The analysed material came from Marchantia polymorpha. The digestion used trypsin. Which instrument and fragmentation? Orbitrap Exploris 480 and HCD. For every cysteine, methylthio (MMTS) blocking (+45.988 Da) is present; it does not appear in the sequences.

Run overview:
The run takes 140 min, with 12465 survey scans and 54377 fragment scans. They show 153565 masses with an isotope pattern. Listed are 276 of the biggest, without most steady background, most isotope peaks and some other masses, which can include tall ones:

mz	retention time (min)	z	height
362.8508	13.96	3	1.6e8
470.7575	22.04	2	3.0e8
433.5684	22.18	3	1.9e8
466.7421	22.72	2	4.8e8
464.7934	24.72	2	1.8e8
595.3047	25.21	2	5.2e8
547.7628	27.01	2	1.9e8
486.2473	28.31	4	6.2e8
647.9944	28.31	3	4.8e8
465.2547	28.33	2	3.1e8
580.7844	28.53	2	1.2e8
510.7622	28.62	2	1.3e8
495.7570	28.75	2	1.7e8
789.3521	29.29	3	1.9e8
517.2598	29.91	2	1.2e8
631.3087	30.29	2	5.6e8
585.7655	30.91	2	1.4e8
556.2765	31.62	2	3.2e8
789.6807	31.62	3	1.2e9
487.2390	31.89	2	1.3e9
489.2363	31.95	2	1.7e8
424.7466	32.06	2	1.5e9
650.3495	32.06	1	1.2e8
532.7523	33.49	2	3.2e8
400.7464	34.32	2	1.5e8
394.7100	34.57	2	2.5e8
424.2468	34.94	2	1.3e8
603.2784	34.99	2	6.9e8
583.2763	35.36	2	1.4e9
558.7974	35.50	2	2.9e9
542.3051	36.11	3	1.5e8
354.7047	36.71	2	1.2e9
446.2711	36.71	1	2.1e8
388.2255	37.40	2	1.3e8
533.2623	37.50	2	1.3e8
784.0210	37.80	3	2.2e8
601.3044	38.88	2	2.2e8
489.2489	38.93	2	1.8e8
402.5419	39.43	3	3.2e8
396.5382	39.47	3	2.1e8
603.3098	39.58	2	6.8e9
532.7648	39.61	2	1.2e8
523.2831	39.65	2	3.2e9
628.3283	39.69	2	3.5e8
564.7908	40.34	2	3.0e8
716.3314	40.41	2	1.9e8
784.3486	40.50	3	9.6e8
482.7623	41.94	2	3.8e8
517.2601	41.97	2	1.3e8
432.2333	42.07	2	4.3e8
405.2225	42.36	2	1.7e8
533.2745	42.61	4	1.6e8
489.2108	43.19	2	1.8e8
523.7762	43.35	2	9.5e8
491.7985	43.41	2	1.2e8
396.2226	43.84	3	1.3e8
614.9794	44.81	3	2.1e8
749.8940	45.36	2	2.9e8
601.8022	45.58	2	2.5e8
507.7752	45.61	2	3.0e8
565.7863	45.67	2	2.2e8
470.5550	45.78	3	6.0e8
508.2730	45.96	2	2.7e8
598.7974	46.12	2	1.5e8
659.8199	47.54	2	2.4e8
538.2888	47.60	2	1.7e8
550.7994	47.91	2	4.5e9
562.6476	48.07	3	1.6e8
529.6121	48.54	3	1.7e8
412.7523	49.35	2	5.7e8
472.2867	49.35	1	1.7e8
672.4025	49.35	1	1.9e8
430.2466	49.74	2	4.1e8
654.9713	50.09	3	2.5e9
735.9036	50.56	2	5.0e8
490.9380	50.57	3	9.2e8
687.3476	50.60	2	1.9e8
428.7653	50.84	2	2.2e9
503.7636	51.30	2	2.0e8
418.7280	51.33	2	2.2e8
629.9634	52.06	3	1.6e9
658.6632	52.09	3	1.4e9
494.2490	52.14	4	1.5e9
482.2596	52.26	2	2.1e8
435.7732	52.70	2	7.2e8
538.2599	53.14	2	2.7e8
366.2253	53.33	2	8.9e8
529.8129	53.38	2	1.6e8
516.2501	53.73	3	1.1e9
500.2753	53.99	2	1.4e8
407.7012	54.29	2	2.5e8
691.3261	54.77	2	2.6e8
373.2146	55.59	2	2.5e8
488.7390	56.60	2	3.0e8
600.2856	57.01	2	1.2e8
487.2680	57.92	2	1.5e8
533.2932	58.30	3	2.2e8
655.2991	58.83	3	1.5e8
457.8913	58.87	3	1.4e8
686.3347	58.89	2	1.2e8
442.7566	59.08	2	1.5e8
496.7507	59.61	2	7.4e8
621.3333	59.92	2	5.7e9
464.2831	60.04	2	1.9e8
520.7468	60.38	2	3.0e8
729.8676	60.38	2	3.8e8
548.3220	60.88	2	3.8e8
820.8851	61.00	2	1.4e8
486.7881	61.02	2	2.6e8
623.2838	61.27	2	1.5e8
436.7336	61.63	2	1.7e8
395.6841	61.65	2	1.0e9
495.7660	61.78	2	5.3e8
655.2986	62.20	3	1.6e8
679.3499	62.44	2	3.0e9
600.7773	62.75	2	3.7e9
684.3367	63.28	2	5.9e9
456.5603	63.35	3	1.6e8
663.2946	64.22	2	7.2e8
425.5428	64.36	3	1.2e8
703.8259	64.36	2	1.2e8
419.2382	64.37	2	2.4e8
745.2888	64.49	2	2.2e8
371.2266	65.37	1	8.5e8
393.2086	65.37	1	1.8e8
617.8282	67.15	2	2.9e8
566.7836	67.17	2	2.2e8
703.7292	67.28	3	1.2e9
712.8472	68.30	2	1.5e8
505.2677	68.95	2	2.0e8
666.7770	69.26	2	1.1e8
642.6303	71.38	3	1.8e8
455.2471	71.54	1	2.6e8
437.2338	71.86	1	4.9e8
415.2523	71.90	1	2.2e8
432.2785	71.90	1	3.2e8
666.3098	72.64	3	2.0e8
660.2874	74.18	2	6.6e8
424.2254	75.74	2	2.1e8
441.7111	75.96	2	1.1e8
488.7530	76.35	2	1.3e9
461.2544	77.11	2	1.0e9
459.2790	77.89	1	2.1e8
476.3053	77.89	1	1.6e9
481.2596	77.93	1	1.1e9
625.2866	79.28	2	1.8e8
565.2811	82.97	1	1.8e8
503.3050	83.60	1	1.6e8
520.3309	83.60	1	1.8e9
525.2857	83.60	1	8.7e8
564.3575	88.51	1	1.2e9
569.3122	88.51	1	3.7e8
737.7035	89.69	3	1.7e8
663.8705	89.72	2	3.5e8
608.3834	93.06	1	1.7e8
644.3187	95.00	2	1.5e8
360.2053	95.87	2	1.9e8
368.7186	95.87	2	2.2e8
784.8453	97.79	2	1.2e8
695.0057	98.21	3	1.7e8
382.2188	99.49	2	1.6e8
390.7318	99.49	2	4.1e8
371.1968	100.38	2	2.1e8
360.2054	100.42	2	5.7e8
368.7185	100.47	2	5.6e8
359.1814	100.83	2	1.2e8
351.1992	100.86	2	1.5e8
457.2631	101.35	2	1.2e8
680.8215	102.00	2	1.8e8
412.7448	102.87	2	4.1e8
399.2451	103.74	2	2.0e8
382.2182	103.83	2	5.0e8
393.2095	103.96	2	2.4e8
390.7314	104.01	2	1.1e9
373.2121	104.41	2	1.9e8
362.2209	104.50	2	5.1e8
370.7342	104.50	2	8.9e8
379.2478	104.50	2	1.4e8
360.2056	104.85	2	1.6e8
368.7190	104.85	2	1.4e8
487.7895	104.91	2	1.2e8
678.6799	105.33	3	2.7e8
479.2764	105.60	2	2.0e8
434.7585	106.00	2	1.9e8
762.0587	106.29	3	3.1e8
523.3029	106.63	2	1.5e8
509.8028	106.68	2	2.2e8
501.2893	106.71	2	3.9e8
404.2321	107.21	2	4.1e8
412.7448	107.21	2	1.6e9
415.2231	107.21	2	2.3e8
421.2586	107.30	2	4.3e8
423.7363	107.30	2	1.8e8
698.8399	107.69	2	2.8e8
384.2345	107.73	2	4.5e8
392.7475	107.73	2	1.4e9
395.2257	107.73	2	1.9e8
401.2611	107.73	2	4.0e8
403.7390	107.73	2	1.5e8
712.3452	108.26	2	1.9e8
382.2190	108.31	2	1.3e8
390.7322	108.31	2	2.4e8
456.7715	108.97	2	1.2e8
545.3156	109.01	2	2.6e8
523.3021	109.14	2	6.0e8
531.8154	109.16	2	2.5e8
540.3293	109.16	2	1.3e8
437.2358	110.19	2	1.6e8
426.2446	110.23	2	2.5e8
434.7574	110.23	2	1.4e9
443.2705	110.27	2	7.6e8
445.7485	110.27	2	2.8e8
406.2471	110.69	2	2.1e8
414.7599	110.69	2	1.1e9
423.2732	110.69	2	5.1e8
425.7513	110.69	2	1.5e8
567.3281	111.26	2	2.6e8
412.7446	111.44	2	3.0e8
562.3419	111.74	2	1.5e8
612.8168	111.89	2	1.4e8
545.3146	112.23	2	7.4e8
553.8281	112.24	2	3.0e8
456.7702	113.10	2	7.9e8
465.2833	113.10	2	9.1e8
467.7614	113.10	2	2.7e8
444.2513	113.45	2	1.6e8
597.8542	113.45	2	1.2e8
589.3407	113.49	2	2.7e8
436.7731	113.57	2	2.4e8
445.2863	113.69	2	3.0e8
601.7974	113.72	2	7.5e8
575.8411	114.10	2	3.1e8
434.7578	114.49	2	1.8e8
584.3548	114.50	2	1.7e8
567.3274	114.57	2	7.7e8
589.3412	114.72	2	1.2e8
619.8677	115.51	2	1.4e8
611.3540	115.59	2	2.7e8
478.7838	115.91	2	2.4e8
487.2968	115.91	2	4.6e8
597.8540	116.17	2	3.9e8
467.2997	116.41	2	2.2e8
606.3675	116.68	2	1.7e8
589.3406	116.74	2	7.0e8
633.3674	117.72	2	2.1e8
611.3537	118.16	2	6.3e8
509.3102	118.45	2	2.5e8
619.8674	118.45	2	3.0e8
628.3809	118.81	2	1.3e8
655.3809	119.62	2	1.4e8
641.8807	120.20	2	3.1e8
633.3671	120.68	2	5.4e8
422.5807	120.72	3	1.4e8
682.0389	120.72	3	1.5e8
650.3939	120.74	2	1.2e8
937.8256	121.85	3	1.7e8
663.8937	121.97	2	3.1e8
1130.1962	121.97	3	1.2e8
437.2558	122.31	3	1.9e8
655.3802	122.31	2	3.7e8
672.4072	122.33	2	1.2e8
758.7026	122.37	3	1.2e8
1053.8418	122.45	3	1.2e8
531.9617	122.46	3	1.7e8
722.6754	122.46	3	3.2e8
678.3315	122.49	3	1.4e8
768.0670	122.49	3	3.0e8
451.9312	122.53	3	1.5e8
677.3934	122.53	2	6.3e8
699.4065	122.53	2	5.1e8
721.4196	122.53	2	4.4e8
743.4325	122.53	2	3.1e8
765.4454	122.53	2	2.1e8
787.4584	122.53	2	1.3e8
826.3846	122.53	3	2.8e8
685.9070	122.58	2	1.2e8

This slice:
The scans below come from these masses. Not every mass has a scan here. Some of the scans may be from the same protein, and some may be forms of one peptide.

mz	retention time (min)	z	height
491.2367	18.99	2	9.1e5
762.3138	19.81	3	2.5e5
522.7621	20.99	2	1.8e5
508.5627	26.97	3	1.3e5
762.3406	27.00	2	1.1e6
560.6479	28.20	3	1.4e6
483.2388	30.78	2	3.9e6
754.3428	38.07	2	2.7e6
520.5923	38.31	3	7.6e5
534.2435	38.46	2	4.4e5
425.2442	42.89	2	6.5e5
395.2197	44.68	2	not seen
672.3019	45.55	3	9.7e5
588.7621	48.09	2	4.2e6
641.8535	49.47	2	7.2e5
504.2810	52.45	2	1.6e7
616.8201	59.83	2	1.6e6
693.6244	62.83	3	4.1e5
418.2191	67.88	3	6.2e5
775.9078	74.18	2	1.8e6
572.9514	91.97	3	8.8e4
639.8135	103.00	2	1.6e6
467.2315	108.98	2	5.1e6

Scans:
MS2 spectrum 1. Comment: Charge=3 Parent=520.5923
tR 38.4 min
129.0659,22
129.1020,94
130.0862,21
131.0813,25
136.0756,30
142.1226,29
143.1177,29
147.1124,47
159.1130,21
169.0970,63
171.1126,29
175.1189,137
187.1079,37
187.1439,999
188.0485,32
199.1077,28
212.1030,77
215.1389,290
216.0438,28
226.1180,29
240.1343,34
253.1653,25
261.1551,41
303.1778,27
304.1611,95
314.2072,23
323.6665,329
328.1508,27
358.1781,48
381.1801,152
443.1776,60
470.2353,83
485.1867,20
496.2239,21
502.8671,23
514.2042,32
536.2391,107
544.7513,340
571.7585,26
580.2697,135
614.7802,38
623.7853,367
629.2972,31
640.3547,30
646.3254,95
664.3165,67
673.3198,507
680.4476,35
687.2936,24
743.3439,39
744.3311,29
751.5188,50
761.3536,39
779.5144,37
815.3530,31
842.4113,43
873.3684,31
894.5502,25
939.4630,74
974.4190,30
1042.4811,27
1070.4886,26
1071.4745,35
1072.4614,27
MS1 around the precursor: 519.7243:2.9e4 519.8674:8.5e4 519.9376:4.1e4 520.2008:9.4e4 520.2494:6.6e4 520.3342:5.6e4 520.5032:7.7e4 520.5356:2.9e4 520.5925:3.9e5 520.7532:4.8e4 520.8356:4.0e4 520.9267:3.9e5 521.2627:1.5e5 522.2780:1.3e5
Top candidate: TIVSAPTEN(+0.98)GREER (very strong, 99%)
Fragment annotation: {"187.1439": "a2", "673.3198": "y12(2+)", "623.7853": "y11(2+)", "544.7513": "y9(2+)", "323.6665": "y5(2+)", "215.1389": "b2", "381.1801": "y6(2+)", "175.1189": "y1", "580.2697": "y10(2+)", "536.2391": "y9-NH3(2+)", "646.3254": "y5", "304.1611": "y2", "664.3165": "y12-H2O(2+)", "169.0970": "int AP", "443.1776": "int PTEN(+0.98)", "761.3536": "y6", "743.3439": "y6-H2O", "614.7802": "y11-H2O(2+)", "187.1079": "int VS", "1071.4745": "y9-NH3", "629.2972": "y5-NH3", "873.3684": "y7-NH3", "974.4190": "y8-NH3", "171.1126": "int PT-CO", "744.3311": "y6-NH3", "199.1077": "int PT", "328.1508": "int PTE", "1070.4886": "y9-H2O", "571.7585": "y10-NH3(2+)", "314.2072": "b3", "496.2239": "y8(2+)", "159.1130": "int VS-CO"}

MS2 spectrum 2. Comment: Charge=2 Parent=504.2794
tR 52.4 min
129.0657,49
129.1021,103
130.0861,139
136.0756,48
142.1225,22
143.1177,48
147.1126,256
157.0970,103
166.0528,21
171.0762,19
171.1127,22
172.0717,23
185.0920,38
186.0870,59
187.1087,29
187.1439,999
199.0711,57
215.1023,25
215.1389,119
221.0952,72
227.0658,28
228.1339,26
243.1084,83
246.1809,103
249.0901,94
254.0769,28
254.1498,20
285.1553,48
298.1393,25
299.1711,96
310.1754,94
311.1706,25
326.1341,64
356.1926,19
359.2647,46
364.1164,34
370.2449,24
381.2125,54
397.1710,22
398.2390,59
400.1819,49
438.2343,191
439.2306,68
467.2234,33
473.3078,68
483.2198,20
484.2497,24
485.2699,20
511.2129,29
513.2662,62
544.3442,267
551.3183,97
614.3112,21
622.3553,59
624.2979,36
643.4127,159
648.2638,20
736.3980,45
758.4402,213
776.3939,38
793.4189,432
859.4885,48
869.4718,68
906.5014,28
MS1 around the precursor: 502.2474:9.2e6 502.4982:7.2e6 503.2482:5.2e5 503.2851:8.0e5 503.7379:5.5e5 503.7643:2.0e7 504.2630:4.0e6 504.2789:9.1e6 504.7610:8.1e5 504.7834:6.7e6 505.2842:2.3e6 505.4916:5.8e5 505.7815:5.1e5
Top candidate: TLGNAIGAYK (very strong, 99%)
Fragment annotation: {"187.1439": "a2", "793.4189": "y8", "147.1126": "y1", "438.2343": "y4", "130.0861": "y1-NH3", "215.1389": "b2", "129.1021": "y1-H2O", "551.3183": "y5", "299.1711": "int NAI", "310.1754": "y2", "243.1084": "int GNA", "439.2306": "b5-H2O", "186.0870": "int NA", "622.3553": "y6", "381.2125": "y3", "129.0657": "int GA", "143.1177": "int LG-CO", "136.0756": "imm(Y)", "285.1553": "int LGN", "736.3980": "y7", "776.3939": "y8-NH3", "906.5014": "y9", "172.0717": "int GN", "171.1127": "int LG", "254.1498": "b3-H2O", "356.1926": "int LGNA"}

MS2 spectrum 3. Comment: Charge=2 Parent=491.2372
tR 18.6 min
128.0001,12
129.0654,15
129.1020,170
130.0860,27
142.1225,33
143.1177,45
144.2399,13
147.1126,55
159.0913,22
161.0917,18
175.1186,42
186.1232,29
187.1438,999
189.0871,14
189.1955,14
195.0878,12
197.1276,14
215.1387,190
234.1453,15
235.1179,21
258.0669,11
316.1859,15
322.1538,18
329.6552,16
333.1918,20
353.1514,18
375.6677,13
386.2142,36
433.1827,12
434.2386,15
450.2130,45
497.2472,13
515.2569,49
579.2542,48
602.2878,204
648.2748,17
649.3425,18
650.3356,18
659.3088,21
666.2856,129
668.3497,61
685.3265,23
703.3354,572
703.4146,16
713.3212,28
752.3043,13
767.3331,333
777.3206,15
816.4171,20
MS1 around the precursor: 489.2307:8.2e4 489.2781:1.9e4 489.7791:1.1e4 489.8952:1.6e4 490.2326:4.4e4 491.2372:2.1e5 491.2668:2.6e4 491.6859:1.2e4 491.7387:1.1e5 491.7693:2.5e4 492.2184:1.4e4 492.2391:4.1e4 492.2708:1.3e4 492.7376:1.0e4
Top candidate: TLTSEQM(+15.99)R (very strong, 99%)
Fragment annotation: {"187.1438": "a2", "703.3354": "y6-CH4SO", "767.3331": "y6", "602.2878": "y5-CH4SO", "215.1387": "b2", "666.2856": "y5", "515.2569": "y4-CH4SO", "579.2542": "y4", "450.2130": "y3", "175.1186": "y1", "386.2142": "y3-CH4SO", "816.4171": "y7-CH4SO", "322.1538": "y2", "161.0917": "int TS-CO", "648.2748": "y5-H2O", "316.1859": "b3", "189.0871": "int TS", "197.1276": "b2-H2O", "433.1827": "y3-NH3"}

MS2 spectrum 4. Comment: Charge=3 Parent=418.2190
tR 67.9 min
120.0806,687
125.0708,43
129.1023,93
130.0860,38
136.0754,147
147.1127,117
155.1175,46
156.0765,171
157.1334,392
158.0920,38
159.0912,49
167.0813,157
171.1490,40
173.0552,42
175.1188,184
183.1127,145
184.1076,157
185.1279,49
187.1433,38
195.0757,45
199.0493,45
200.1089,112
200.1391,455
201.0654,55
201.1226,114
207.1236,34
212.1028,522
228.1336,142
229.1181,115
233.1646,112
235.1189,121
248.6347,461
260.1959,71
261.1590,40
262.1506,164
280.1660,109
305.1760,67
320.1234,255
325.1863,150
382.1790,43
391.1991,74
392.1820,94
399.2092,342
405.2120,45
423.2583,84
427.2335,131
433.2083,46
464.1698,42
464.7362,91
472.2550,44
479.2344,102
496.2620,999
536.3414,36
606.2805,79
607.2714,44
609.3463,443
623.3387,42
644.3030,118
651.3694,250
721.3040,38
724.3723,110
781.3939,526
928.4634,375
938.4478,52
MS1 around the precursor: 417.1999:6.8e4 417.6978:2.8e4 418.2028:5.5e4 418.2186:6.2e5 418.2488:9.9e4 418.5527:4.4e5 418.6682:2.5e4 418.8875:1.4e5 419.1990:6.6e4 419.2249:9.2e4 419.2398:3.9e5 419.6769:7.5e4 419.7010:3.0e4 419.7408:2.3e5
Top candidate: PNLFGDLPHSR (very strong, 99%)
Fragment annotation: {"496.2620": "y4", "120.0806": "imm(F)", "781.3939": "y7", "212.1028": "b2", "248.6347": "y4(2+)", "200.1391": "int NL-CO", "609.3463": "y5", "928.4634": "y8", "399.2092": "y3", "320.1234": "int FGD", "175.1188": "y1", "262.1506": "y2", "184.1076": "a2", "325.1863": "b3", "228.1336": "int NL", "235.1189": "int PH", "644.3030": "b6", "229.1181": "int DL", "201.1226": "int DL-CO", "233.1646": "int LF-CO", "200.1089": "y3(2+)", "724.3723": "y6", "479.2344": "y4-NH3", "464.7362": "y8(2+)", "391.1991": "y7(2+)", "305.1760": "y5(2+)", "433.2083": "int LFGD", "195.0757": "b2-NH3", "472.2550": "b4", "382.1790": "y3-NH3", "173.0552": "int GD", "261.1590": "int LF", "158.0920": "y1-NH3", "207.1236": "int PH-CO"}

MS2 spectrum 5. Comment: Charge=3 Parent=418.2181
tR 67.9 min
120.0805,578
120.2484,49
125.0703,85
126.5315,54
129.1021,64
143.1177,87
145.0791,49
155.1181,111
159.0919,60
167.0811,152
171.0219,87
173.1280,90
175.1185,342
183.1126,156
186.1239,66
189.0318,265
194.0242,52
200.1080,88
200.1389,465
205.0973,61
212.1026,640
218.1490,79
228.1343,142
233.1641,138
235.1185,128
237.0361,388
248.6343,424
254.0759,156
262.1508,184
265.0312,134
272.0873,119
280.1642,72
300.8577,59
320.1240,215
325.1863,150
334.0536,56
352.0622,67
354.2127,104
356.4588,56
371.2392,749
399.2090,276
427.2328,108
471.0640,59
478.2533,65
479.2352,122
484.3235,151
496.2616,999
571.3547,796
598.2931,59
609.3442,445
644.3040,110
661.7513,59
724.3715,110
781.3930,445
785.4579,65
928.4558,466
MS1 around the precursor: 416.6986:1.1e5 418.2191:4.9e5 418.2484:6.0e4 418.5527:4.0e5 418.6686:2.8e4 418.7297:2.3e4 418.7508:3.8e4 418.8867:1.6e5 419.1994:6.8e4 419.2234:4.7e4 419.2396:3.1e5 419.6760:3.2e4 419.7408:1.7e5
Same precursor as scan 4 and at about the same time. Shared peaks include scan 4's y3, y3(2+), y4, y4(2+), y5, y6, y7 and y8.
Top candidate: PNLFGDLPHSR (very strong, 99%)
Fragment annotation: {"496.2616": "y4", "212.1026": "b2", "120.0805": "imm(F)", "928.4558": "y8", "200.1389": "int NL-CO", "781.3930": "y7", "609.3442": "y5", "248.6343": "y4(2+)", "175.1185": "y1", "399.2090": "y3", "320.1240": "int FGD", "262.1508": "y2", "325.1863": "b3", "228.1343": "int NL", "235.1185": "int PH", "479.2352": "y4-NH3", "644.3040": "b6", "724.3715": "y6", "200.1080": "y3(2+)", "478.2533": "y4-H2O", "205.0973": "int FG"}

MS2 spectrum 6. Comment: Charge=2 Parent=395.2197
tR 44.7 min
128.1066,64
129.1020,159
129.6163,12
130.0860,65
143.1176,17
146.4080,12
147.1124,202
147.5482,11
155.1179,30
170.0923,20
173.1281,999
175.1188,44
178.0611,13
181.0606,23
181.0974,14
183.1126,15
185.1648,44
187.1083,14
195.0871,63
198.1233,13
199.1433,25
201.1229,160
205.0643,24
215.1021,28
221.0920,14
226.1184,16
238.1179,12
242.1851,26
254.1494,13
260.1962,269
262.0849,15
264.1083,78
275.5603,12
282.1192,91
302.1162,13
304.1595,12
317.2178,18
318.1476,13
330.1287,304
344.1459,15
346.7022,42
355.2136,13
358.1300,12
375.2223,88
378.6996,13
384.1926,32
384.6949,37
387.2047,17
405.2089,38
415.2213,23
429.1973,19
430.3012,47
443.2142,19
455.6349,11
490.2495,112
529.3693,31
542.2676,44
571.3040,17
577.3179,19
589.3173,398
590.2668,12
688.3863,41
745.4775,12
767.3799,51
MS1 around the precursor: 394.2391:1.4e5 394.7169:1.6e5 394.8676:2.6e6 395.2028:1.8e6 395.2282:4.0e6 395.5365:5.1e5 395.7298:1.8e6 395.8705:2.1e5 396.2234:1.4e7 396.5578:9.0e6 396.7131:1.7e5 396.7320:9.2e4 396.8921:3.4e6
Top candidate: TVVDDLK (very strong, 99%)
Fragment annotation: {"173.1281": "a2", "589.3173": "y5", "330.1287": "int VDD", "260.1962": "y2", "147.1124": "y1", "201.1229": "b2", "129.1020": "y1-H2O", "490.2495": "y4", "375.2223": "y3", "130.0860": "y1-NH3", "688.3863": "y6", "215.1021": "int VD", "242.1851": "y2-H2O", "199.1433": "int VV", "415.2213": "b4", "429.1973": "int VVDD", "443.2142": "int VDDL", "571.3040": "y5-H2O", "344.1459": "int DDL", "183.1126": "b2-H2O", "187.1083": "int VD-CO"}

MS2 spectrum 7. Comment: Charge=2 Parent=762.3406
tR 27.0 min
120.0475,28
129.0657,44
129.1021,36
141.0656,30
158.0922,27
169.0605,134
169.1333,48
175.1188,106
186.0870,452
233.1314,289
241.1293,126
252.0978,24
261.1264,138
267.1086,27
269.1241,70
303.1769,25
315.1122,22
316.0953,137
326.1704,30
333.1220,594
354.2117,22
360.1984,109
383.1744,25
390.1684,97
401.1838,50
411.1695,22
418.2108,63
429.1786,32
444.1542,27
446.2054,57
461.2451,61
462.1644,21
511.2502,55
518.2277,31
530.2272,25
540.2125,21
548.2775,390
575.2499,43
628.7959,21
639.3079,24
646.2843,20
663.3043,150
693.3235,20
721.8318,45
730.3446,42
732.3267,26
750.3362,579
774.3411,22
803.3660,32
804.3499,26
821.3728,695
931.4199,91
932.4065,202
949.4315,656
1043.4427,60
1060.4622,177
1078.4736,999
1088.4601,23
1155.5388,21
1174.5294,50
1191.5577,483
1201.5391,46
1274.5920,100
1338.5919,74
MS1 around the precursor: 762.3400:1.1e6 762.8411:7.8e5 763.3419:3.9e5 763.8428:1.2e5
Top candidate: GQM(+15.99)IEQASDSTGQR (very strong, 99%)
Fragment annotation: {"1078.4736": "y10", "821.3728": "y8", "949.4315": "y9", "333.1220": "b3", "750.3362": "y7", "1191.5577": "y11", "186.0870": "b2", "548.2775": "y5", "233.1314": "int M(+15.99)I-CO", "932.4065": "y9-NH3", "1060.4622": "y10-H2O", "663.3043": "y6", "261.1264": "int M(+15.99)I", "316.0953": "b3-NH3", "169.0605": "b2-NH3", "360.1984": "y3", "175.1188": "y1", "1274.5920": "y12-CH4SO", "390.1684": "int M(+15.99)IE", "931.4199": "y9-H2O", "1338.5919": "y12", "269.1241": "b3-CH4SO", "418.2108": "a4", "461.2451": "y4", "446.2054": "b4", "511.2502": "b5-CH4SO", "1174.5294": "y11-NH3", "575.2499": "b5", "730.3446": "p-CH4SO(2+)", "803.3660": "y8-H2O", "429.1786": "b4-NH3", "518.2277": "int QM(+15.99)IE", "158.0922": "a2", "804.3499": "y8-NH3", "732.3267": "y7-H2O", "303.1769": "y2", "639.3079": "b6-CH4SO", "774.3411": "b7", "315.1122": "b3-H2O", "646.2843": "y6-NH3"}

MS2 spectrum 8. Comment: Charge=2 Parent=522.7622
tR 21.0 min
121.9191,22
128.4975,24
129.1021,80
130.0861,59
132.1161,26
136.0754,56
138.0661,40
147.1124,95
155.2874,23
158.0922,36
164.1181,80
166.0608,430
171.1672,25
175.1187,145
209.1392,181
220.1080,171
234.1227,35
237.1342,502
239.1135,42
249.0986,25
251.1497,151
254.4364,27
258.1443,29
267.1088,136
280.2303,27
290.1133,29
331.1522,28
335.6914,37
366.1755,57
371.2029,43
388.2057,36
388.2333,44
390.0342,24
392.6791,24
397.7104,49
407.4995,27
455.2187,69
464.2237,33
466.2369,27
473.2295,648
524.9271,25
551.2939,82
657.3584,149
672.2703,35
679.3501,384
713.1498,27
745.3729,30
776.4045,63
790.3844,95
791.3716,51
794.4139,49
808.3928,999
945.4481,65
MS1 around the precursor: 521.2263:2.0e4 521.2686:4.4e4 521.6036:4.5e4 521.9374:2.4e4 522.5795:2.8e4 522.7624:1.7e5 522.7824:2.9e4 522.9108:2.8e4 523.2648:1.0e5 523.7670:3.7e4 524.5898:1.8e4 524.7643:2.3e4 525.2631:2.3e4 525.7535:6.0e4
Top candidate: VHEQYNVR (very strong, 99%)
Fragment annotation: {"808.3928": "y6", "473.2295": "y7(2+)", "237.1342": "b2", "679.3501": "y5", "209.1392": "a2", "175.1187": "y1", "267.1088": "int HE", "790.3844": "y6-H2O", "551.2939": "y4", "945.4481": "y7", "366.1755": "b3", "136.0754": "imm(Y)", "791.3716": "y6-NH3", "388.2333": "y3", "371.2029": "y3-NH3", "239.1135": "int HE-CO", "158.0922": "y1-NH3", "464.2237": "y7-H2O(2+)", "249.0986": "int HE-H2O"}

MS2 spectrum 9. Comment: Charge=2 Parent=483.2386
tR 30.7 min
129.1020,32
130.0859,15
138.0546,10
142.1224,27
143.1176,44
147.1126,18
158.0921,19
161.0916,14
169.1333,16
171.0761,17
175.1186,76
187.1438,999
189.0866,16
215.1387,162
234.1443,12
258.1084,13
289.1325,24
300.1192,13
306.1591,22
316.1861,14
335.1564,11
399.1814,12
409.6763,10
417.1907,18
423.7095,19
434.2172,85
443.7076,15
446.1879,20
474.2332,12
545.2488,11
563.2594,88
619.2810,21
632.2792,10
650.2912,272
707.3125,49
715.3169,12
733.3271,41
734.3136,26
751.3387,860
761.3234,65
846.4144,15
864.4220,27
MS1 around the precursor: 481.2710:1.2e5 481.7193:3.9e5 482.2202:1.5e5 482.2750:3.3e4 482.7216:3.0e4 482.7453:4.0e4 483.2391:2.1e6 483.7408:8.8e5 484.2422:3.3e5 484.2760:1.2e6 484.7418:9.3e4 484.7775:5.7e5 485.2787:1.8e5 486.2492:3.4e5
Relative to scan 3, this peptide measures about 16.00 Da lighter. Recurring here: scan 3's b2, b3 and y1. Shifted by that mass: that scan's y2 to 306.1591, y3 to 434.2172, y4 to 563.2594, y5 to 650.2912, y6 to 751.3387.
Top candidate: TLTSEQMR (very strong, 99%)
Fragment annotation: {"187.1438": "a2", "751.3387": "y6", "650.2912": "y5", "215.1387": "b2", "563.2594": "y4", "434.2172": "y3", "175.1186": "y1", "733.3271": "y6-H2O", "864.4220": "y7", "734.3136": "y6-NH3", "289.1325": "y2-NH3", "306.1591": "y2", "446.1879": "int TSEQ", "158.0921": "y1-NH3", "423.7095": "y7-H2O(2+)", "417.1907": "y3-NH3", "171.0761": "int TS-H2O", "189.0866": "int TS", "846.4144": "y7-H2O", "161.0916": "int TS-CO", "316.1861": "b3", "258.1084": "int EQ", "474.2332": "p-H2O(2+)", "545.2488": "y4-H2O", "632.2792": "y5-H2O"}

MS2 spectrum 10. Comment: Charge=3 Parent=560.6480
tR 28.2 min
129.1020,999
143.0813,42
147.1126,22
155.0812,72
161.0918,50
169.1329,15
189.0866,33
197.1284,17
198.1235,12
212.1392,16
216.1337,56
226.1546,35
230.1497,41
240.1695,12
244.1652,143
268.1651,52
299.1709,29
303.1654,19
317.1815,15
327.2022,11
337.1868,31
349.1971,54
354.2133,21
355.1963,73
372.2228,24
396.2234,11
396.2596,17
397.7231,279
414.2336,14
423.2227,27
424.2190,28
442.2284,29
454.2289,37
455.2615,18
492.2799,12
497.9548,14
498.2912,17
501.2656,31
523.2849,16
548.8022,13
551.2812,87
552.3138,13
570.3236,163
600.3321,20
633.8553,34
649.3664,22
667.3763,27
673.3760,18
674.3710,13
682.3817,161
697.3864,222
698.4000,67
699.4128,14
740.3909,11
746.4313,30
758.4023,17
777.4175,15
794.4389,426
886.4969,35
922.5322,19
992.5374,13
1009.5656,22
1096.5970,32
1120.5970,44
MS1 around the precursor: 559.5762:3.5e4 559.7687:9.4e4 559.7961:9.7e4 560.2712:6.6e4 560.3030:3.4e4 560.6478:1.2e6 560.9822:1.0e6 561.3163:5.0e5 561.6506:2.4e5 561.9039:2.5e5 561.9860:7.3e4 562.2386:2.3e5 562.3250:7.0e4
Top candidate: STKPGLSSKPPVEQPK (very strong, 99%)
Fragment annotation: {"129.1020": "y1-H2O", "794.4389": "y7", "397.7231": "y7(2+)", "697.3864": "y6", "570.3236": "int PGLSSK", "682.3817": "y13(2+)", "244.1652": "y2", "551.2812": "int PPVEQ", "355.1963": "y3-NH3", "155.0812": "int PG", "216.1337": "int SK", "349.1971": "y6(2+)", "268.1651": "int PGL", "161.0918": "a2", "230.1497": "int TK", "454.2289": "b5-NH3", "886.4969": "b9", "226.1546": "y2-H2O", "633.8553": "y12(2+)", "189.0866": "b2", "1096.5970": "y10", "501.2656": "y4", "746.4313": "y14(2+)", "299.1709": "b3-H2O", "442.2284": "int PGLSS", "423.2227": "int PPVE", "372.2228": "y3", "147.1126": "y1", "1009.5656": "y9", "354.2133": "y3-H2O", "600.3321": "y5", "922.5322": "y8", "303.1654": "int SSK", "673.3760": "y13-H2O(2+)", "197.1284": "int PV", "396.2596": "int KPGL", "758.4023": "b8", "498.2912": "y14(3+) 13C", "212.1392": "int TK-H2O", "169.1329": "int PV-CO", "777.4175": "y7-NH3", "317.1815": "b3", "497.9548": "y14(3+)", "414.2336": "b4", "548.8022": "y10(2+)", "992.5374": "y9-NH3", "492.2799": "b10(2+)", "198.1235": "int SK-H2O", "327.2022": "int TKP", "740.3909": "b8-H2O", "396.2234": "b4-H2O"}

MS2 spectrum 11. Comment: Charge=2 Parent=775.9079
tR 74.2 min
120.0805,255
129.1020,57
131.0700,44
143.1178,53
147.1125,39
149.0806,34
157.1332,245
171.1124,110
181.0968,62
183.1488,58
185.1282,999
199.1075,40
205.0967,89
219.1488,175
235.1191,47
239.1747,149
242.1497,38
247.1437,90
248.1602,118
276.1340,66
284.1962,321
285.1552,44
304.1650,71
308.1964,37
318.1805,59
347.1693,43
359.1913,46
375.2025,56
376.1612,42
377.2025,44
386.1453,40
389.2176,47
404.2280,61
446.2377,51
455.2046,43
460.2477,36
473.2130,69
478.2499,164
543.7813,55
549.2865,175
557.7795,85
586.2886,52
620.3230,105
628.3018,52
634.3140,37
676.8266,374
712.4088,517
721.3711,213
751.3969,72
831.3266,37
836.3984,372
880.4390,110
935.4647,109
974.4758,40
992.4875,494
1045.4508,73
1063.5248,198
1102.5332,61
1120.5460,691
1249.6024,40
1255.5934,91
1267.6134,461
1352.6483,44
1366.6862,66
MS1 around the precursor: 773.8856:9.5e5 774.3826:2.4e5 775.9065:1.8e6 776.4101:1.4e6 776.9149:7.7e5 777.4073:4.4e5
Top candidate: IAVFGAGVDTAATETK (very strong, 99%)
Fragment annotation: {"185.1282": "b2", "1120.5460": "y12", "992.4875": "y10", "1267.6134": "y13", "836.3984": "y8", "284.1962": "b3", "120.0805": "imm(F)", "157.1332": "a2", "721.3711": "y7", "1063.5248": "y11", "549.2865": "y5", "219.1488": "int VF-CO", "478.2499": "y4", "248.1602": "y2", "171.1124": "int AV", "935.4647": "y9", "620.3230": "y6", "247.1437": "int VF", "205.0967": "int FG", "304.1650": "int VFG", "1366.6862": "y14", "276.1340": "int FGA", "1102.5332": "y12-H2O", "318.1805": "int AVF", "129.1020": "y1-H2O", "375.2025": "int AVFG", "143.1178": "int AV-CO", "359.1913": "y3-H2O", "377.2025": "y3", "285.1552": "int GAGV", "974.4758": "y10-H2O", "1249.6024": "y13-H2O", "147.1125": "y1", "634.3140": "y13(2+)"}

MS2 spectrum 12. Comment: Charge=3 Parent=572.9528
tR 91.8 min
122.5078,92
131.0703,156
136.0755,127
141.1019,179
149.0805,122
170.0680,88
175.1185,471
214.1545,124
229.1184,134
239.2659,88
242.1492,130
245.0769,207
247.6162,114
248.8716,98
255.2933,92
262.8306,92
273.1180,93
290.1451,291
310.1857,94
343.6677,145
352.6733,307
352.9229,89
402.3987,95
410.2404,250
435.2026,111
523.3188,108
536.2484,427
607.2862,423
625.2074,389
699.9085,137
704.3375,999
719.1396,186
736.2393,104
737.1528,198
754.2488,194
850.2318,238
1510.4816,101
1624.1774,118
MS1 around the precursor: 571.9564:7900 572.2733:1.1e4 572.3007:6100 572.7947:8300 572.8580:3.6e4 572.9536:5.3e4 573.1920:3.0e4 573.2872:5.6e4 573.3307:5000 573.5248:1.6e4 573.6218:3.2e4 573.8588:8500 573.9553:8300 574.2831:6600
Top candidate: QLSVLLDEDPATMER (strong, 90%)
Fragment annotation: {"704.3375": "y6", "175.1185": "y1", "536.2484": "y4", "607.2862": "y5", "352.6733": "y6(2+)", "410.2404": "b4-H2O", "245.0769": "int DE", "343.6677": "y6-H2O(2+)", "229.1184": "int LD", "242.1492": "b2", "214.1545": "a2", "435.2026": "y3", "523.3188": "b5-H2O"}

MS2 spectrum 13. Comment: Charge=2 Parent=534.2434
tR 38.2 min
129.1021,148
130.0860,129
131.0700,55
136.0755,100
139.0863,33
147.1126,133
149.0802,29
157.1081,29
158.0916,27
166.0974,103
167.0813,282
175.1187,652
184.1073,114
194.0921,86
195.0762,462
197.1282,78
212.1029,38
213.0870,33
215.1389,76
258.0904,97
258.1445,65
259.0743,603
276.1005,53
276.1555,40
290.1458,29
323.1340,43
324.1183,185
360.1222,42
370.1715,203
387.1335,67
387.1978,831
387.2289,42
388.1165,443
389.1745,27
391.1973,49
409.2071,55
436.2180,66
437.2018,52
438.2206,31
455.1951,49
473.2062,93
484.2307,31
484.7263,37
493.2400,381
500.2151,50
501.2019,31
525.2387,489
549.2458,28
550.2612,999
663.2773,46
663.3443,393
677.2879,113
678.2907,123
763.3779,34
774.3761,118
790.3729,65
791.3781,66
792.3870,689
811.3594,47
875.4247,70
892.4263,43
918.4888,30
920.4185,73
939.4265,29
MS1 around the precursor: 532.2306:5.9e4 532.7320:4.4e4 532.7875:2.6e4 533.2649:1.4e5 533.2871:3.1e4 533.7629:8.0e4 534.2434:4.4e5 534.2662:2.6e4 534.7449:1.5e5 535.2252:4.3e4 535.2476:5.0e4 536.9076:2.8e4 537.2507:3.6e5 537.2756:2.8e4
Top candidate: QM(+15.99)EIYPDR (very strong, 99%)
Fragment annotation: {"550.2612": "y4", "387.1978": "y3", "792.3870": "y6", "175.1187": "y1", "259.0743": "b2-NH3", "525.2387": "p-H2O(2+)", "388.1165": "b3-NH3", "663.3443": "y5", "370.1715": "y3-NH3", "774.3761": "y6-H2O", "136.0755": "imm(Y)", "258.0904": "b2-H2O", "875.4247": "y7-CH4SO", "387.1335": "b3-H2O", "276.1005": "b2", "500.2151": "b4-H2O", "663.2773": "b5-H2O", "212.1029": "b2-CH4SO", "213.0870": "int PD", "501.2019": "b4-NH3", "157.1081": "y1-H2O", "939.4265": "y7", "290.1458": "y2", "158.0916": "y1-NH3"}

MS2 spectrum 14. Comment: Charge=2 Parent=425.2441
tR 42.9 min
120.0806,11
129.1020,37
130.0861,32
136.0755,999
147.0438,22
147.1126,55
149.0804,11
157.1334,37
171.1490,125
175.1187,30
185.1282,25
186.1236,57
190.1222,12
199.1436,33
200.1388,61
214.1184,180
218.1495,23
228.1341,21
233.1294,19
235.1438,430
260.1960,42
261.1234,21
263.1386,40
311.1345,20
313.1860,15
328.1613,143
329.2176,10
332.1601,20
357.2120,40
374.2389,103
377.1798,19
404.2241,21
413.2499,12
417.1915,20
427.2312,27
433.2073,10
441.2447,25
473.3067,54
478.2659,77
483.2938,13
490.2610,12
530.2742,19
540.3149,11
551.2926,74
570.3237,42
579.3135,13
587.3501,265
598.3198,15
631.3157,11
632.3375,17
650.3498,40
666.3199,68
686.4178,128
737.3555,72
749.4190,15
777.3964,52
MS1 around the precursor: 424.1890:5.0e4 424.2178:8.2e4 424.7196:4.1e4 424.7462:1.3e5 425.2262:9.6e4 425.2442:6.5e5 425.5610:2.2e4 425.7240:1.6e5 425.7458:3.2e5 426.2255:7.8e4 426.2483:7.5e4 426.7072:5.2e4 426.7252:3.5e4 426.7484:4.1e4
Top candidate: YVNVNIK (very strong, 99%)
Fragment annotation: {"136.0755": "imm(Y)", "235.1438": "a2", "587.3501": "y5", "214.1184": "int VN", "328.1613": "int NVN", "686.4178": "y6", "374.2389": "y3", "200.1388": "int NI-CO", "186.1236": "int VN-CO", "147.1126": "y1", "473.3067": "y4", "260.1960": "y2", "570.3237": "y5-NH3", "357.2120": "y3-NH3", "263.1386": "b2", "129.1020": "y1-H2O", "130.0861": "y1-NH3", "427.2312": "int VNVN", "441.2447": "int NVNI", "228.1341": "int NI", "377.1798": "b3", "313.1860": "int VNV"}

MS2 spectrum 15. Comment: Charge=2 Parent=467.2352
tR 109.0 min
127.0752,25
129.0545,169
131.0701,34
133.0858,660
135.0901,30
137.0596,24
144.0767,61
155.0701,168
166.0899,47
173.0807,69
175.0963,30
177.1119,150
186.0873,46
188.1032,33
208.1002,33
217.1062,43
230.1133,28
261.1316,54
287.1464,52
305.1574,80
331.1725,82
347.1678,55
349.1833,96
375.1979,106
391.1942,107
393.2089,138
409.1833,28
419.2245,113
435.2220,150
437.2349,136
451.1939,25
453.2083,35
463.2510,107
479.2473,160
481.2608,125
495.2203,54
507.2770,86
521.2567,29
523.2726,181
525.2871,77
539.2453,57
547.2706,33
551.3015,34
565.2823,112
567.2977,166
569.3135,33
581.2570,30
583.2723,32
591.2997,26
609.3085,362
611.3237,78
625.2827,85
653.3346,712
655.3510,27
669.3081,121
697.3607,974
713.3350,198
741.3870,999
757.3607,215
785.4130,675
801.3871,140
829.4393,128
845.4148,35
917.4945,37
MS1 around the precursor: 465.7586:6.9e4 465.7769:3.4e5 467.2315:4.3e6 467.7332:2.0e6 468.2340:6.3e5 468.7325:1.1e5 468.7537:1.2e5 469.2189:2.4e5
Top candidate: no peptide assigned

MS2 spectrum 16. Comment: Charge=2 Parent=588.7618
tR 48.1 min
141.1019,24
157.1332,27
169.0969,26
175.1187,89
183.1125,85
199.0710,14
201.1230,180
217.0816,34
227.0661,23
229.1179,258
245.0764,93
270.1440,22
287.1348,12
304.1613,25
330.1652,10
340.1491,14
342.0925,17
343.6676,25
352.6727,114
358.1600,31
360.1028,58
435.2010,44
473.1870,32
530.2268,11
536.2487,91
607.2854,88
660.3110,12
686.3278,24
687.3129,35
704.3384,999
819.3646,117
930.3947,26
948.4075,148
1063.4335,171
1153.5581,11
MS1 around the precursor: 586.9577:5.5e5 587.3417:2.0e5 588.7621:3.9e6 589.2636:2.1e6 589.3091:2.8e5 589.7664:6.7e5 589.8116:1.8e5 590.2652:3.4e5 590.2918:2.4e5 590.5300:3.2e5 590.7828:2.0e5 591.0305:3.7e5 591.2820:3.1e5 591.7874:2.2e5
Against scan 12, this peptide measures about 540.33 Da lighter. The peaks in common include scan 12's y1, y3, y4, y5, y6 and y6(2+).
Top candidate: LDEDPATMER (very strong, 99%)
Fragment annotation: {"704.3384": "y6", "229.1179": "b2", "201.1230": "a2", "1063.4335": "y9", "948.4075": "y8", "819.3646": "y7", "352.6727": "y6(2+)", "245.0764": "int DE", "536.2487": "y4", "175.1187": "y1", "607.2854": "y5", "360.1028": "int DED", "435.2010": "y3", "687.3129": "y6-NH3", "217.0816": "int DE-CO", "473.1870": "b4", "358.1600": "b3", "930.3947": "y8-H2O", "169.0969": "int PA", "343.6676": "y6-H2O(2+)", "304.1613": "y2", "686.3278": "y6-H2O", "141.1019": "int PA-CO", "227.0661": "int DE-H2O", "270.1440": "int PAT", "342.0925": "int DED-H2O", "340.1491": "b3-H2O", "287.1348": "y2-NH3", "530.2268": "int PATME", "330.1652": "a3"}

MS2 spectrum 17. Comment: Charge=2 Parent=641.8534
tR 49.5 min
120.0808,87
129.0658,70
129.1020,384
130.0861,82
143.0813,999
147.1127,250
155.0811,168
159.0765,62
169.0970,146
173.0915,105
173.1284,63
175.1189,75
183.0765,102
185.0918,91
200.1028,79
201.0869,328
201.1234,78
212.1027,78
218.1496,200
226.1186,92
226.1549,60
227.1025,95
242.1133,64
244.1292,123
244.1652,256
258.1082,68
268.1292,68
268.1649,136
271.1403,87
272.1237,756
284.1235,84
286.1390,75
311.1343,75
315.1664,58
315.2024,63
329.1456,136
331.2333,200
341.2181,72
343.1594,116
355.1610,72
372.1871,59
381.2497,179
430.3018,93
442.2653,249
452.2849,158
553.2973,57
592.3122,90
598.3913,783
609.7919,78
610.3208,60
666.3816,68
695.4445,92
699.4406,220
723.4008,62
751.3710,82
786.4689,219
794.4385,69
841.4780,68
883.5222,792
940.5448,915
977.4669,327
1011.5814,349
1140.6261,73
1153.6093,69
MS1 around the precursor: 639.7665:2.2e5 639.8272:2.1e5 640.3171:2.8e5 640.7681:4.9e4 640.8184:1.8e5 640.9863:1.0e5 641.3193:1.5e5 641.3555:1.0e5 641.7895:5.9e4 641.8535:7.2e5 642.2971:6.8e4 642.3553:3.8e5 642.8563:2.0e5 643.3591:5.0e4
Top candidate: AAEAGPSTPAVLAK (very strong, 99%)
Fragment annotation: {"143.0813": "b2", "940.5448": "y10", "883.5222": "y9", "598.3913": "y6", "272.1237": "b3", "129.1020": "y1-H2O", "1011.5814": "y11", "201.0869": "int AE", "147.1127": "y1", "442.2653": "y9(2+)", "699.4406": "y7", "786.4689": "y8", "331.2333": "y3", "218.1496": "y2", "381.2497": "int PAVL", "155.0811": "int GP", "452.2849": "int PAVLA", "169.0970": "int PA", "329.1456": "int AEAG", "268.1649": "int PAV", "244.1292": "a3", "343.1594": "b4", "173.0915": "int AE-CO", "183.0765": "int AE-H2O", "430.3018": "y4", "226.1186": "int AGP", "185.0918": "int PS", "130.0861": "y1-NH3", "201.1234": "y2-NH3", "286.1390": "int PST", "1140.6261": "y12", "341.2181": "y7-H2O(2+)", "355.1610": "int EAGP", "129.0658": "int AG", "258.1082": "int EAG", "268.1292": "int PST-H2O", "242.1133": "int GPS", "315.1664": "a4", "553.2973": "int PSTPAV"}

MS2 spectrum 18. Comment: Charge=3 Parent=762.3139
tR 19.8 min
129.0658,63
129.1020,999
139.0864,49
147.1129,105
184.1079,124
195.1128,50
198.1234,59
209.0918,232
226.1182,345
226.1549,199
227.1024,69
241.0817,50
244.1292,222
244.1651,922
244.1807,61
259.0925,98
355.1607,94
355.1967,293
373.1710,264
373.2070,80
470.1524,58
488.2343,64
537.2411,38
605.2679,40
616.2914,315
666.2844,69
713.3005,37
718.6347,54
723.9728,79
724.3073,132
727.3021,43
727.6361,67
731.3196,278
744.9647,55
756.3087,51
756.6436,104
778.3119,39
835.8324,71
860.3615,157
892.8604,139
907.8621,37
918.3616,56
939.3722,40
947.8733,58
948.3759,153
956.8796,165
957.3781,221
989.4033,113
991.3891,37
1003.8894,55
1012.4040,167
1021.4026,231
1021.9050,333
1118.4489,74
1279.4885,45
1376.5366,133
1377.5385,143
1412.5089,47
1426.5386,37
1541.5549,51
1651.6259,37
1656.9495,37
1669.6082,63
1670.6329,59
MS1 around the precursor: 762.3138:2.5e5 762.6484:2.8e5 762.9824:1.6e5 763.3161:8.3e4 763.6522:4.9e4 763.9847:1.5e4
Top candidate: unassigned

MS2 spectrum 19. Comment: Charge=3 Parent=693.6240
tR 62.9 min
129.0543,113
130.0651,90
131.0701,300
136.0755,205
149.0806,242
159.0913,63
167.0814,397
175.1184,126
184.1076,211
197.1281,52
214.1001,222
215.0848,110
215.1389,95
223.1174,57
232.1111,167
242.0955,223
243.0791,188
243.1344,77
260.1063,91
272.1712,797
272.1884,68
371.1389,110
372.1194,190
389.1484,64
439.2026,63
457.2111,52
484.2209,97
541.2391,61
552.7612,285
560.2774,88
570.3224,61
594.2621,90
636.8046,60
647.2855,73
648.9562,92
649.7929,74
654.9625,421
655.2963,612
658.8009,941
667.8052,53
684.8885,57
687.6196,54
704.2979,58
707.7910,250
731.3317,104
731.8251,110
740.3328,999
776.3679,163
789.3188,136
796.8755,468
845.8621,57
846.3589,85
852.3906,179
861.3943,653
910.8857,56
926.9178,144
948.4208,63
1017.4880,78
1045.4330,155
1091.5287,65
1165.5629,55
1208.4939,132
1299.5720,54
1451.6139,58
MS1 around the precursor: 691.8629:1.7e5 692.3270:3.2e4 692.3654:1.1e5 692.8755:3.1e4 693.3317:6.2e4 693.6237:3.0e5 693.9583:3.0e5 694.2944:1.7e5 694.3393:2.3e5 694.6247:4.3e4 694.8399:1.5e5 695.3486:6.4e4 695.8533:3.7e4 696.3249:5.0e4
Top candidate: QMEIYPDRGDGYSQS(+79.97)PR (moderate, 80%); QMEIYPDRGDGYS(+79.97)QSPR (very weak, 15%)
Localization is not certain.
Fragment annotation (top candidate): {"740.3328": "y13-H3PO4(2+)", "658.8009": "y12-H3PO4(2+)", "272.1712": "y2", "861.3943": "y15-H3PO4(2+)", "796.8755": "y14-H3PO4(2+)", "552.7612": "y10-H3PO4(2+)", "707.7910": "y12(2+)", "242.0955": "b2-H2O", "136.0755": "imm(Y)", "372.1194": "b3-NH3", "243.0791": "b2-NH3", "232.1111": "a2", "776.3679": "y7-H3PO4", "926.9178": "y16-H3PO4(2+)", "789.3188": "y13(2+)", "175.1184": "y1", "371.1389": "b3-H2O", "484.2209": "b4-H2O", "215.1389": "int EI-CO", "260.1063": "b2", "594.2621": "b10-H2O(2+)", "846.3589": "y14(2+) 13C", "243.1344": "int EI", "647.2855": "b5-H2O", "389.1484": "b3", "948.4208": "y9-H3PO4", "541.2391": "int PDRGD", "704.2979": "b12-H2O(2+)", "845.8621": "y14(2+)", "687.6196": "p-H2O(3+)"}

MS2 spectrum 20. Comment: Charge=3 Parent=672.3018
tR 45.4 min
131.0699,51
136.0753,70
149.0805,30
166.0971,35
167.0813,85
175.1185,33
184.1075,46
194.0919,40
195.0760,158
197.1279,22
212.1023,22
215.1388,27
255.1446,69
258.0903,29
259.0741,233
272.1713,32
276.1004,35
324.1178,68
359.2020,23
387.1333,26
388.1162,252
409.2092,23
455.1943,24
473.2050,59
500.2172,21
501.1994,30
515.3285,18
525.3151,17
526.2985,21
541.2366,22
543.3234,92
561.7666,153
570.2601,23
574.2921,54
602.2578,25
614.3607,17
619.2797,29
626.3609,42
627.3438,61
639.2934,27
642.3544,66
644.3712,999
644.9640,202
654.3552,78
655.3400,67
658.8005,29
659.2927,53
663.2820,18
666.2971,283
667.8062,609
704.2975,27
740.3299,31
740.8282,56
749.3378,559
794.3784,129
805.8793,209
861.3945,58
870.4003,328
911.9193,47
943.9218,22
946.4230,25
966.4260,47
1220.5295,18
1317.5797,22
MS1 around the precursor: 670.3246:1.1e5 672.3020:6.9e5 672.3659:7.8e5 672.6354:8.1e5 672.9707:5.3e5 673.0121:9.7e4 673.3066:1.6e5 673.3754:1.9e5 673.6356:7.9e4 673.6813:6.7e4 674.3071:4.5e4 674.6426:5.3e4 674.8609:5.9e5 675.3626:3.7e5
Top candidate: QM(+15.99)EIYPDRGDGYSQSPR (very strong, 99%)
Fragment annotation: {"667.8062": "y12(2+)", "749.3378": "y13(2+)", "870.4003": "y15(2+)", "666.2971": "p-H2O(3+)", "388.1162": "b3-NH3", "259.0741": "b2-NH3", "805.8793": "y14(2+)", "561.7666": "y10(2+)", "794.3784": "y7", "136.0753": "imm(Y)", "255.1446": "y2-NH3", "861.3945": "y15-H2O(2+)", "740.8282": "y13-NH3(2+)", "574.2921": "y5", "659.2927": "y12-NH3(2+)", "966.4260": "y9", "911.9193": "y16-CH4SO(2+)", "276.1004": "b2", "175.1185": "y1", "272.1713": "y2", "740.3299": "y13-H2O(2+)", "501.1994": "b4-NH3", "258.0903": "b2-H2O", "619.2797": "y11(2+)", "658.8005": "y12-H2O(2+)", "387.1333": "b3-H2O", "602.2578": "b10-H2O(2+)", "359.2020": "y3", "212.1023": "b2-CH4SO", "943.9218": "y16(2+)", "541.2366": "int PDRGD", "1317.5797": "y12-NH3", "500.2172": "b4-H2O", "663.2820": "b5-H2O", "1220.5295": "y11-NH3"}

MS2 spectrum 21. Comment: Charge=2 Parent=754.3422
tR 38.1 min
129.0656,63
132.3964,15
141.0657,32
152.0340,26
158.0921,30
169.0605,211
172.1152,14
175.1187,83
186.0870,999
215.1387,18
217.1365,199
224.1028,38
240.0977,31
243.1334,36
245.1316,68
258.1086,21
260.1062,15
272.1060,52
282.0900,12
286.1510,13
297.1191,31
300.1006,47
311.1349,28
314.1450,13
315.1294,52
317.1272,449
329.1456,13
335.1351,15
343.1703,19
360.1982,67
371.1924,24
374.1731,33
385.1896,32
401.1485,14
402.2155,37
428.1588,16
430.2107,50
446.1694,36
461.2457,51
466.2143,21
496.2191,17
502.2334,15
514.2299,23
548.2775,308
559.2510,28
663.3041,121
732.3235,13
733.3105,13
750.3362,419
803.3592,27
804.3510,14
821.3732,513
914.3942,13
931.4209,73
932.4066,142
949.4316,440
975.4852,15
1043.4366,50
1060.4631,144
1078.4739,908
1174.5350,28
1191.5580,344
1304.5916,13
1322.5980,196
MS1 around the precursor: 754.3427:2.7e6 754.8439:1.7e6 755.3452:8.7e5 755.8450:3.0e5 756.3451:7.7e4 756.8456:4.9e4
Against scan 7, this peptide measures about 16.00 Da lighter. The peaks in common include that scan's y4, y5, y6, y7, y8, y9, y10 and y11. Shifted by that mass: scan 7's b3 to 317.1272, b4 to 430.2107, b5 to 559.2510, y12 to 1322.5980.
Top candidate: GQMIEQASDSTGQR (very strong, 99%)
Fragment annotation: {"186.0870": "b2", "1078.4739": "y10", "821.3732": "y8", "317.1272": "b3", "949.4316": "y9", "750.3362": "y7", "1191.5580": "y11", "548.2775": "y5", "169.0605": "b2-NH3", "217.1365": "int MI-CO", "1322.5980": "y12", "1060.4631": "y10-H2O", "932.4066": "y9-NH3", "663.3041": "y6", "175.1187": "y1", "931.4209": "y9-H2O", "245.1316": "int MI", "360.1982": "y3", "461.2457": "y4", "430.2107": "b4", "300.1006": "b3-NH3", "402.2155": "a4", "243.1334": "int IE", "374.1731": "int MIE", "240.0977": "int EQ-H2O", "158.0921": "a2", "1174.5350": "y11-NH3", "559.2510": "b5", "311.1349": "int EQA-H2O", "803.3592": "y8-H2O", "371.1924": "int IEQ", "258.1086": "int EQ", "466.2143": "y9-H2O(2+)", "343.1703": "y3-NH3", "215.1387": "int IE-CO", "502.2334": "int QMIE", "260.1062": "int QM", "804.3510": "y8-NH3", "733.3105": "y7-NH3", "732.3235": "y7-H2O", "286.1510": "y2-NH3", "1304.5916": "y12-H2O", "329.1456": "int EQA"}

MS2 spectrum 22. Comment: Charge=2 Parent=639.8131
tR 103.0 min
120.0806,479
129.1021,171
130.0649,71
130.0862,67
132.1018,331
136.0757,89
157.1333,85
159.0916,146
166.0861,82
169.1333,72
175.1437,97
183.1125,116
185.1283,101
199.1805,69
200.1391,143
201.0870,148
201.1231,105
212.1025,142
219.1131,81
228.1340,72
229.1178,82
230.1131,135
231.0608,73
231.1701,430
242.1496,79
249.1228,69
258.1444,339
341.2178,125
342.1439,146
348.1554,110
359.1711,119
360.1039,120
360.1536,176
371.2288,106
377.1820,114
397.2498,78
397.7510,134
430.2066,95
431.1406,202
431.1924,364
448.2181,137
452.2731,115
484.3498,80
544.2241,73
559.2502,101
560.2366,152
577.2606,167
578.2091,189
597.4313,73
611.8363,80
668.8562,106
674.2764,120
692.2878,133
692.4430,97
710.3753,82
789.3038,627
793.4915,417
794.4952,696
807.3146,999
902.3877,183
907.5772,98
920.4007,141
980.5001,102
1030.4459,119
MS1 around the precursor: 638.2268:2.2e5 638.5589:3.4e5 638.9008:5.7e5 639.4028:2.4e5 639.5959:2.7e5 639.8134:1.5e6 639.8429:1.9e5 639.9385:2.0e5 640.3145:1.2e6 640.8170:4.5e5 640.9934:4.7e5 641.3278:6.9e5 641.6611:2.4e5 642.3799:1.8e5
Top candidate: QTFAEDDIQVL (very strong, 99%)
Fragment annotation: {"807.3146": "b7", "789.3038": "b7-H2O", "120.0806": "imm(F)", "231.1701": "y2", "431.1924": "b4-NH3", "132.1018": "y1", "431.1406": "int AEDD", "902.3877": "b8-H2O", "360.1536": "b3-NH3", "577.2606": "b5", "560.2366": "b5-NH3", "201.0870": "int AE", "200.1391": "int QV-CO", "212.1025": "b2-H2O", "920.4007": "b8", "448.2181": "b4", "230.1131": "b2", "692.2878": "b6", "341.2178": "y3-H2O", "360.1039": "int EDD", "674.2764": "b6-H2O", "359.1711": "b3-H2O", "1030.4459": "b9-H2O", "377.1820": "b3", "348.1554": "int FAE", "201.1231": "int DI-CO", "559.2502": "b5-H2O", "430.2066": "b4-H2O", "229.1178": "int DI", "219.1131": "int FA", "242.1496": "int IQ", "231.0608": "int DD", "228.1340": "int QV", "249.1228": "int TF"}

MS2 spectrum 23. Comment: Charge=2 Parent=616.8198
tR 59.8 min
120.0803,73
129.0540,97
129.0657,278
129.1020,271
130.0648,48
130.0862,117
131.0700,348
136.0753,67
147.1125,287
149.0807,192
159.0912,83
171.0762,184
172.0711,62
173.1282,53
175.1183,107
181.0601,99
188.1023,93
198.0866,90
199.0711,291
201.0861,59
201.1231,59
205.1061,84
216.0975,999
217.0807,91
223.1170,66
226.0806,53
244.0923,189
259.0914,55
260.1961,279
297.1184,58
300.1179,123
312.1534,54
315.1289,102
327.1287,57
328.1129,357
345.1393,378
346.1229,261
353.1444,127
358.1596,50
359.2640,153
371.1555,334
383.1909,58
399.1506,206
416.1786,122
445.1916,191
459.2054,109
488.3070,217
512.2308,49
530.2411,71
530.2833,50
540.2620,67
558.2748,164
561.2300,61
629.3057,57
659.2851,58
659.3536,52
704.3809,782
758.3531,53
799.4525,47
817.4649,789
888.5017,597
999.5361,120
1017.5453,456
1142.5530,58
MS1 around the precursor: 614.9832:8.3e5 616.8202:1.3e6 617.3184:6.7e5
Top candidate: TNEALSEEVLK (very strong, 99%)
Fragment annotation: {"216.0975": "b2", "817.4649": "y7", "704.3809": "y6", "888.5017": "y8", "1017.5453": "y9", "345.1393": "b3", "328.1129": "b3-NH3", "199.0711": "b2-NH3", "147.1125": "y1", "260.1961": "y2", "129.1020": "y1-H2O", "346.1229": "int SEE", "488.3070": "y4", "399.1506": "b4-NH3", "445.1916": "int SEEV", "244.0923": "int NE", "359.2640": "y3", "416.1786": "b4", "999.5361": "y9-H2O", "130.0862": "y1-NH3", "459.2054": "int LSEE", "315.1289": "int NEA", "188.1023": "a2", "217.0807": "int SE", "198.0866": "b2-H2O", "201.1231": "int LS", "201.0861": "int EA", "297.1184": "int NEA-H2O", "327.1287": "b3-H2O", "259.0914": "int EE", "226.0806": "int NE-H2O", "173.1282": "int LS-CO", "358.1596": "int EEV", "512.2308": "b5-NH3", "799.4525": "y7-H2O"}

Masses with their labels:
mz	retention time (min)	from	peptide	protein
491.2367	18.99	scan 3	TLTSEQM(+15.99)R	Uncharacterized protein (A0AAF6ANV0)
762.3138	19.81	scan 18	not assigned	-
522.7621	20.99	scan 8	VHEQYNVR	FYVE-type domain-containing protein (A0AAF6ATW1)
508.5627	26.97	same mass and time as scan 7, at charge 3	GQM(+15.99)IEQASDSTGQR	Uncharacterized protein (A0AAF6ANV0)
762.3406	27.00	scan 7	GQM(+15.99)IEQASDSTGQR	Uncharacterized protein (A0AAF6ANV0)
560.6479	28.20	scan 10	STKPGLSSKPPVEQPK	FYVE-type domain-containing protein (A0AAF6ATW1)
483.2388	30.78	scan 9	TLTSEQMR	Uncharacterized protein (A0AAF6ANV0)
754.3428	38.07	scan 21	GQMIEQASDSTGQR	Uncharacterized protein (A0AAF6ANV0)
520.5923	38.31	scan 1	TIVSAPTEN(+0.98)GREER	FYVE-type domain-containing protein (A0AAF6ATW1)
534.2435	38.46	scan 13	QM(+15.99)EIYPDR	Uncharacterized protein (A0AAF6ANV0)
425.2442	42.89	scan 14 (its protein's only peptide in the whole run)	YVNVNIK	High-affinity nitrate transporter (A0A176W0C9) (rests on one peptide)
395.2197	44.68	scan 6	TVVDDLK	FYVE-type domain-containing protein (A0AAF6ATW1)
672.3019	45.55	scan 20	QM(+15.99)EIYPDRGDGYSQSPR	Uncharacterized protein (A0AAF6ANV0)
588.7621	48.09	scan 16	LDEDPATMER	Uncharacterized protein (A0AAF6ANV0)
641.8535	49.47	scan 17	AAEAGPSTPAVLAK	FYVE-type domain-containing protein (A0AAF6ATW1)
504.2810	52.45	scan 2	TLGNAIGAYK	Uncharacterized protein (A0AAF6ANV0)
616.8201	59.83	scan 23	TNEALSEEVLK	FYVE-type domain-containing protein (A0AAF6ATW1)
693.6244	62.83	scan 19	QMEIYPDRGDGYSQS(+79.97)PR (site uncertain)	Uncharacterized protein (A0AAF6ANV0)
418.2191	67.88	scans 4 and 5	PNLFGDLPHSR	Uncharacterized protein (A0AAF6ANV0)
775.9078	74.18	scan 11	IAVFGAGVDTAATETK	CCT-theta (A0A176WA26)
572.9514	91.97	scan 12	QLSVLLDEDPATMER	Uncharacterized protein (A0AAF6ANV0)
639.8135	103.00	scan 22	QTFAEDDIQVL	Uncharacterized protein (A0AAF6ANV0)
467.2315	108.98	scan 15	not assigned	-

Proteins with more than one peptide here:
- Scans 1, 6, 8, 10, 17 and 23: 6 peptides of FYVE-type domain-containing protein (Mp_1g24610, A0AAF6ATW1). These scans cover residues 732-745, 766-781, 877-883, 885-895, 1074-1087 and 1140-1147 of its 1177 residues.
- Scans 2, 3, 4, 5, 7, 9, 12, 13, 16, 19, 20, 21 and 22: 9 peptides of Uncharacterized protein (Mp_1g11000, A0AAF6ANV0). These scans cover residues 570-584, 616-643, 655-679 and 683-700 of its 711 residues.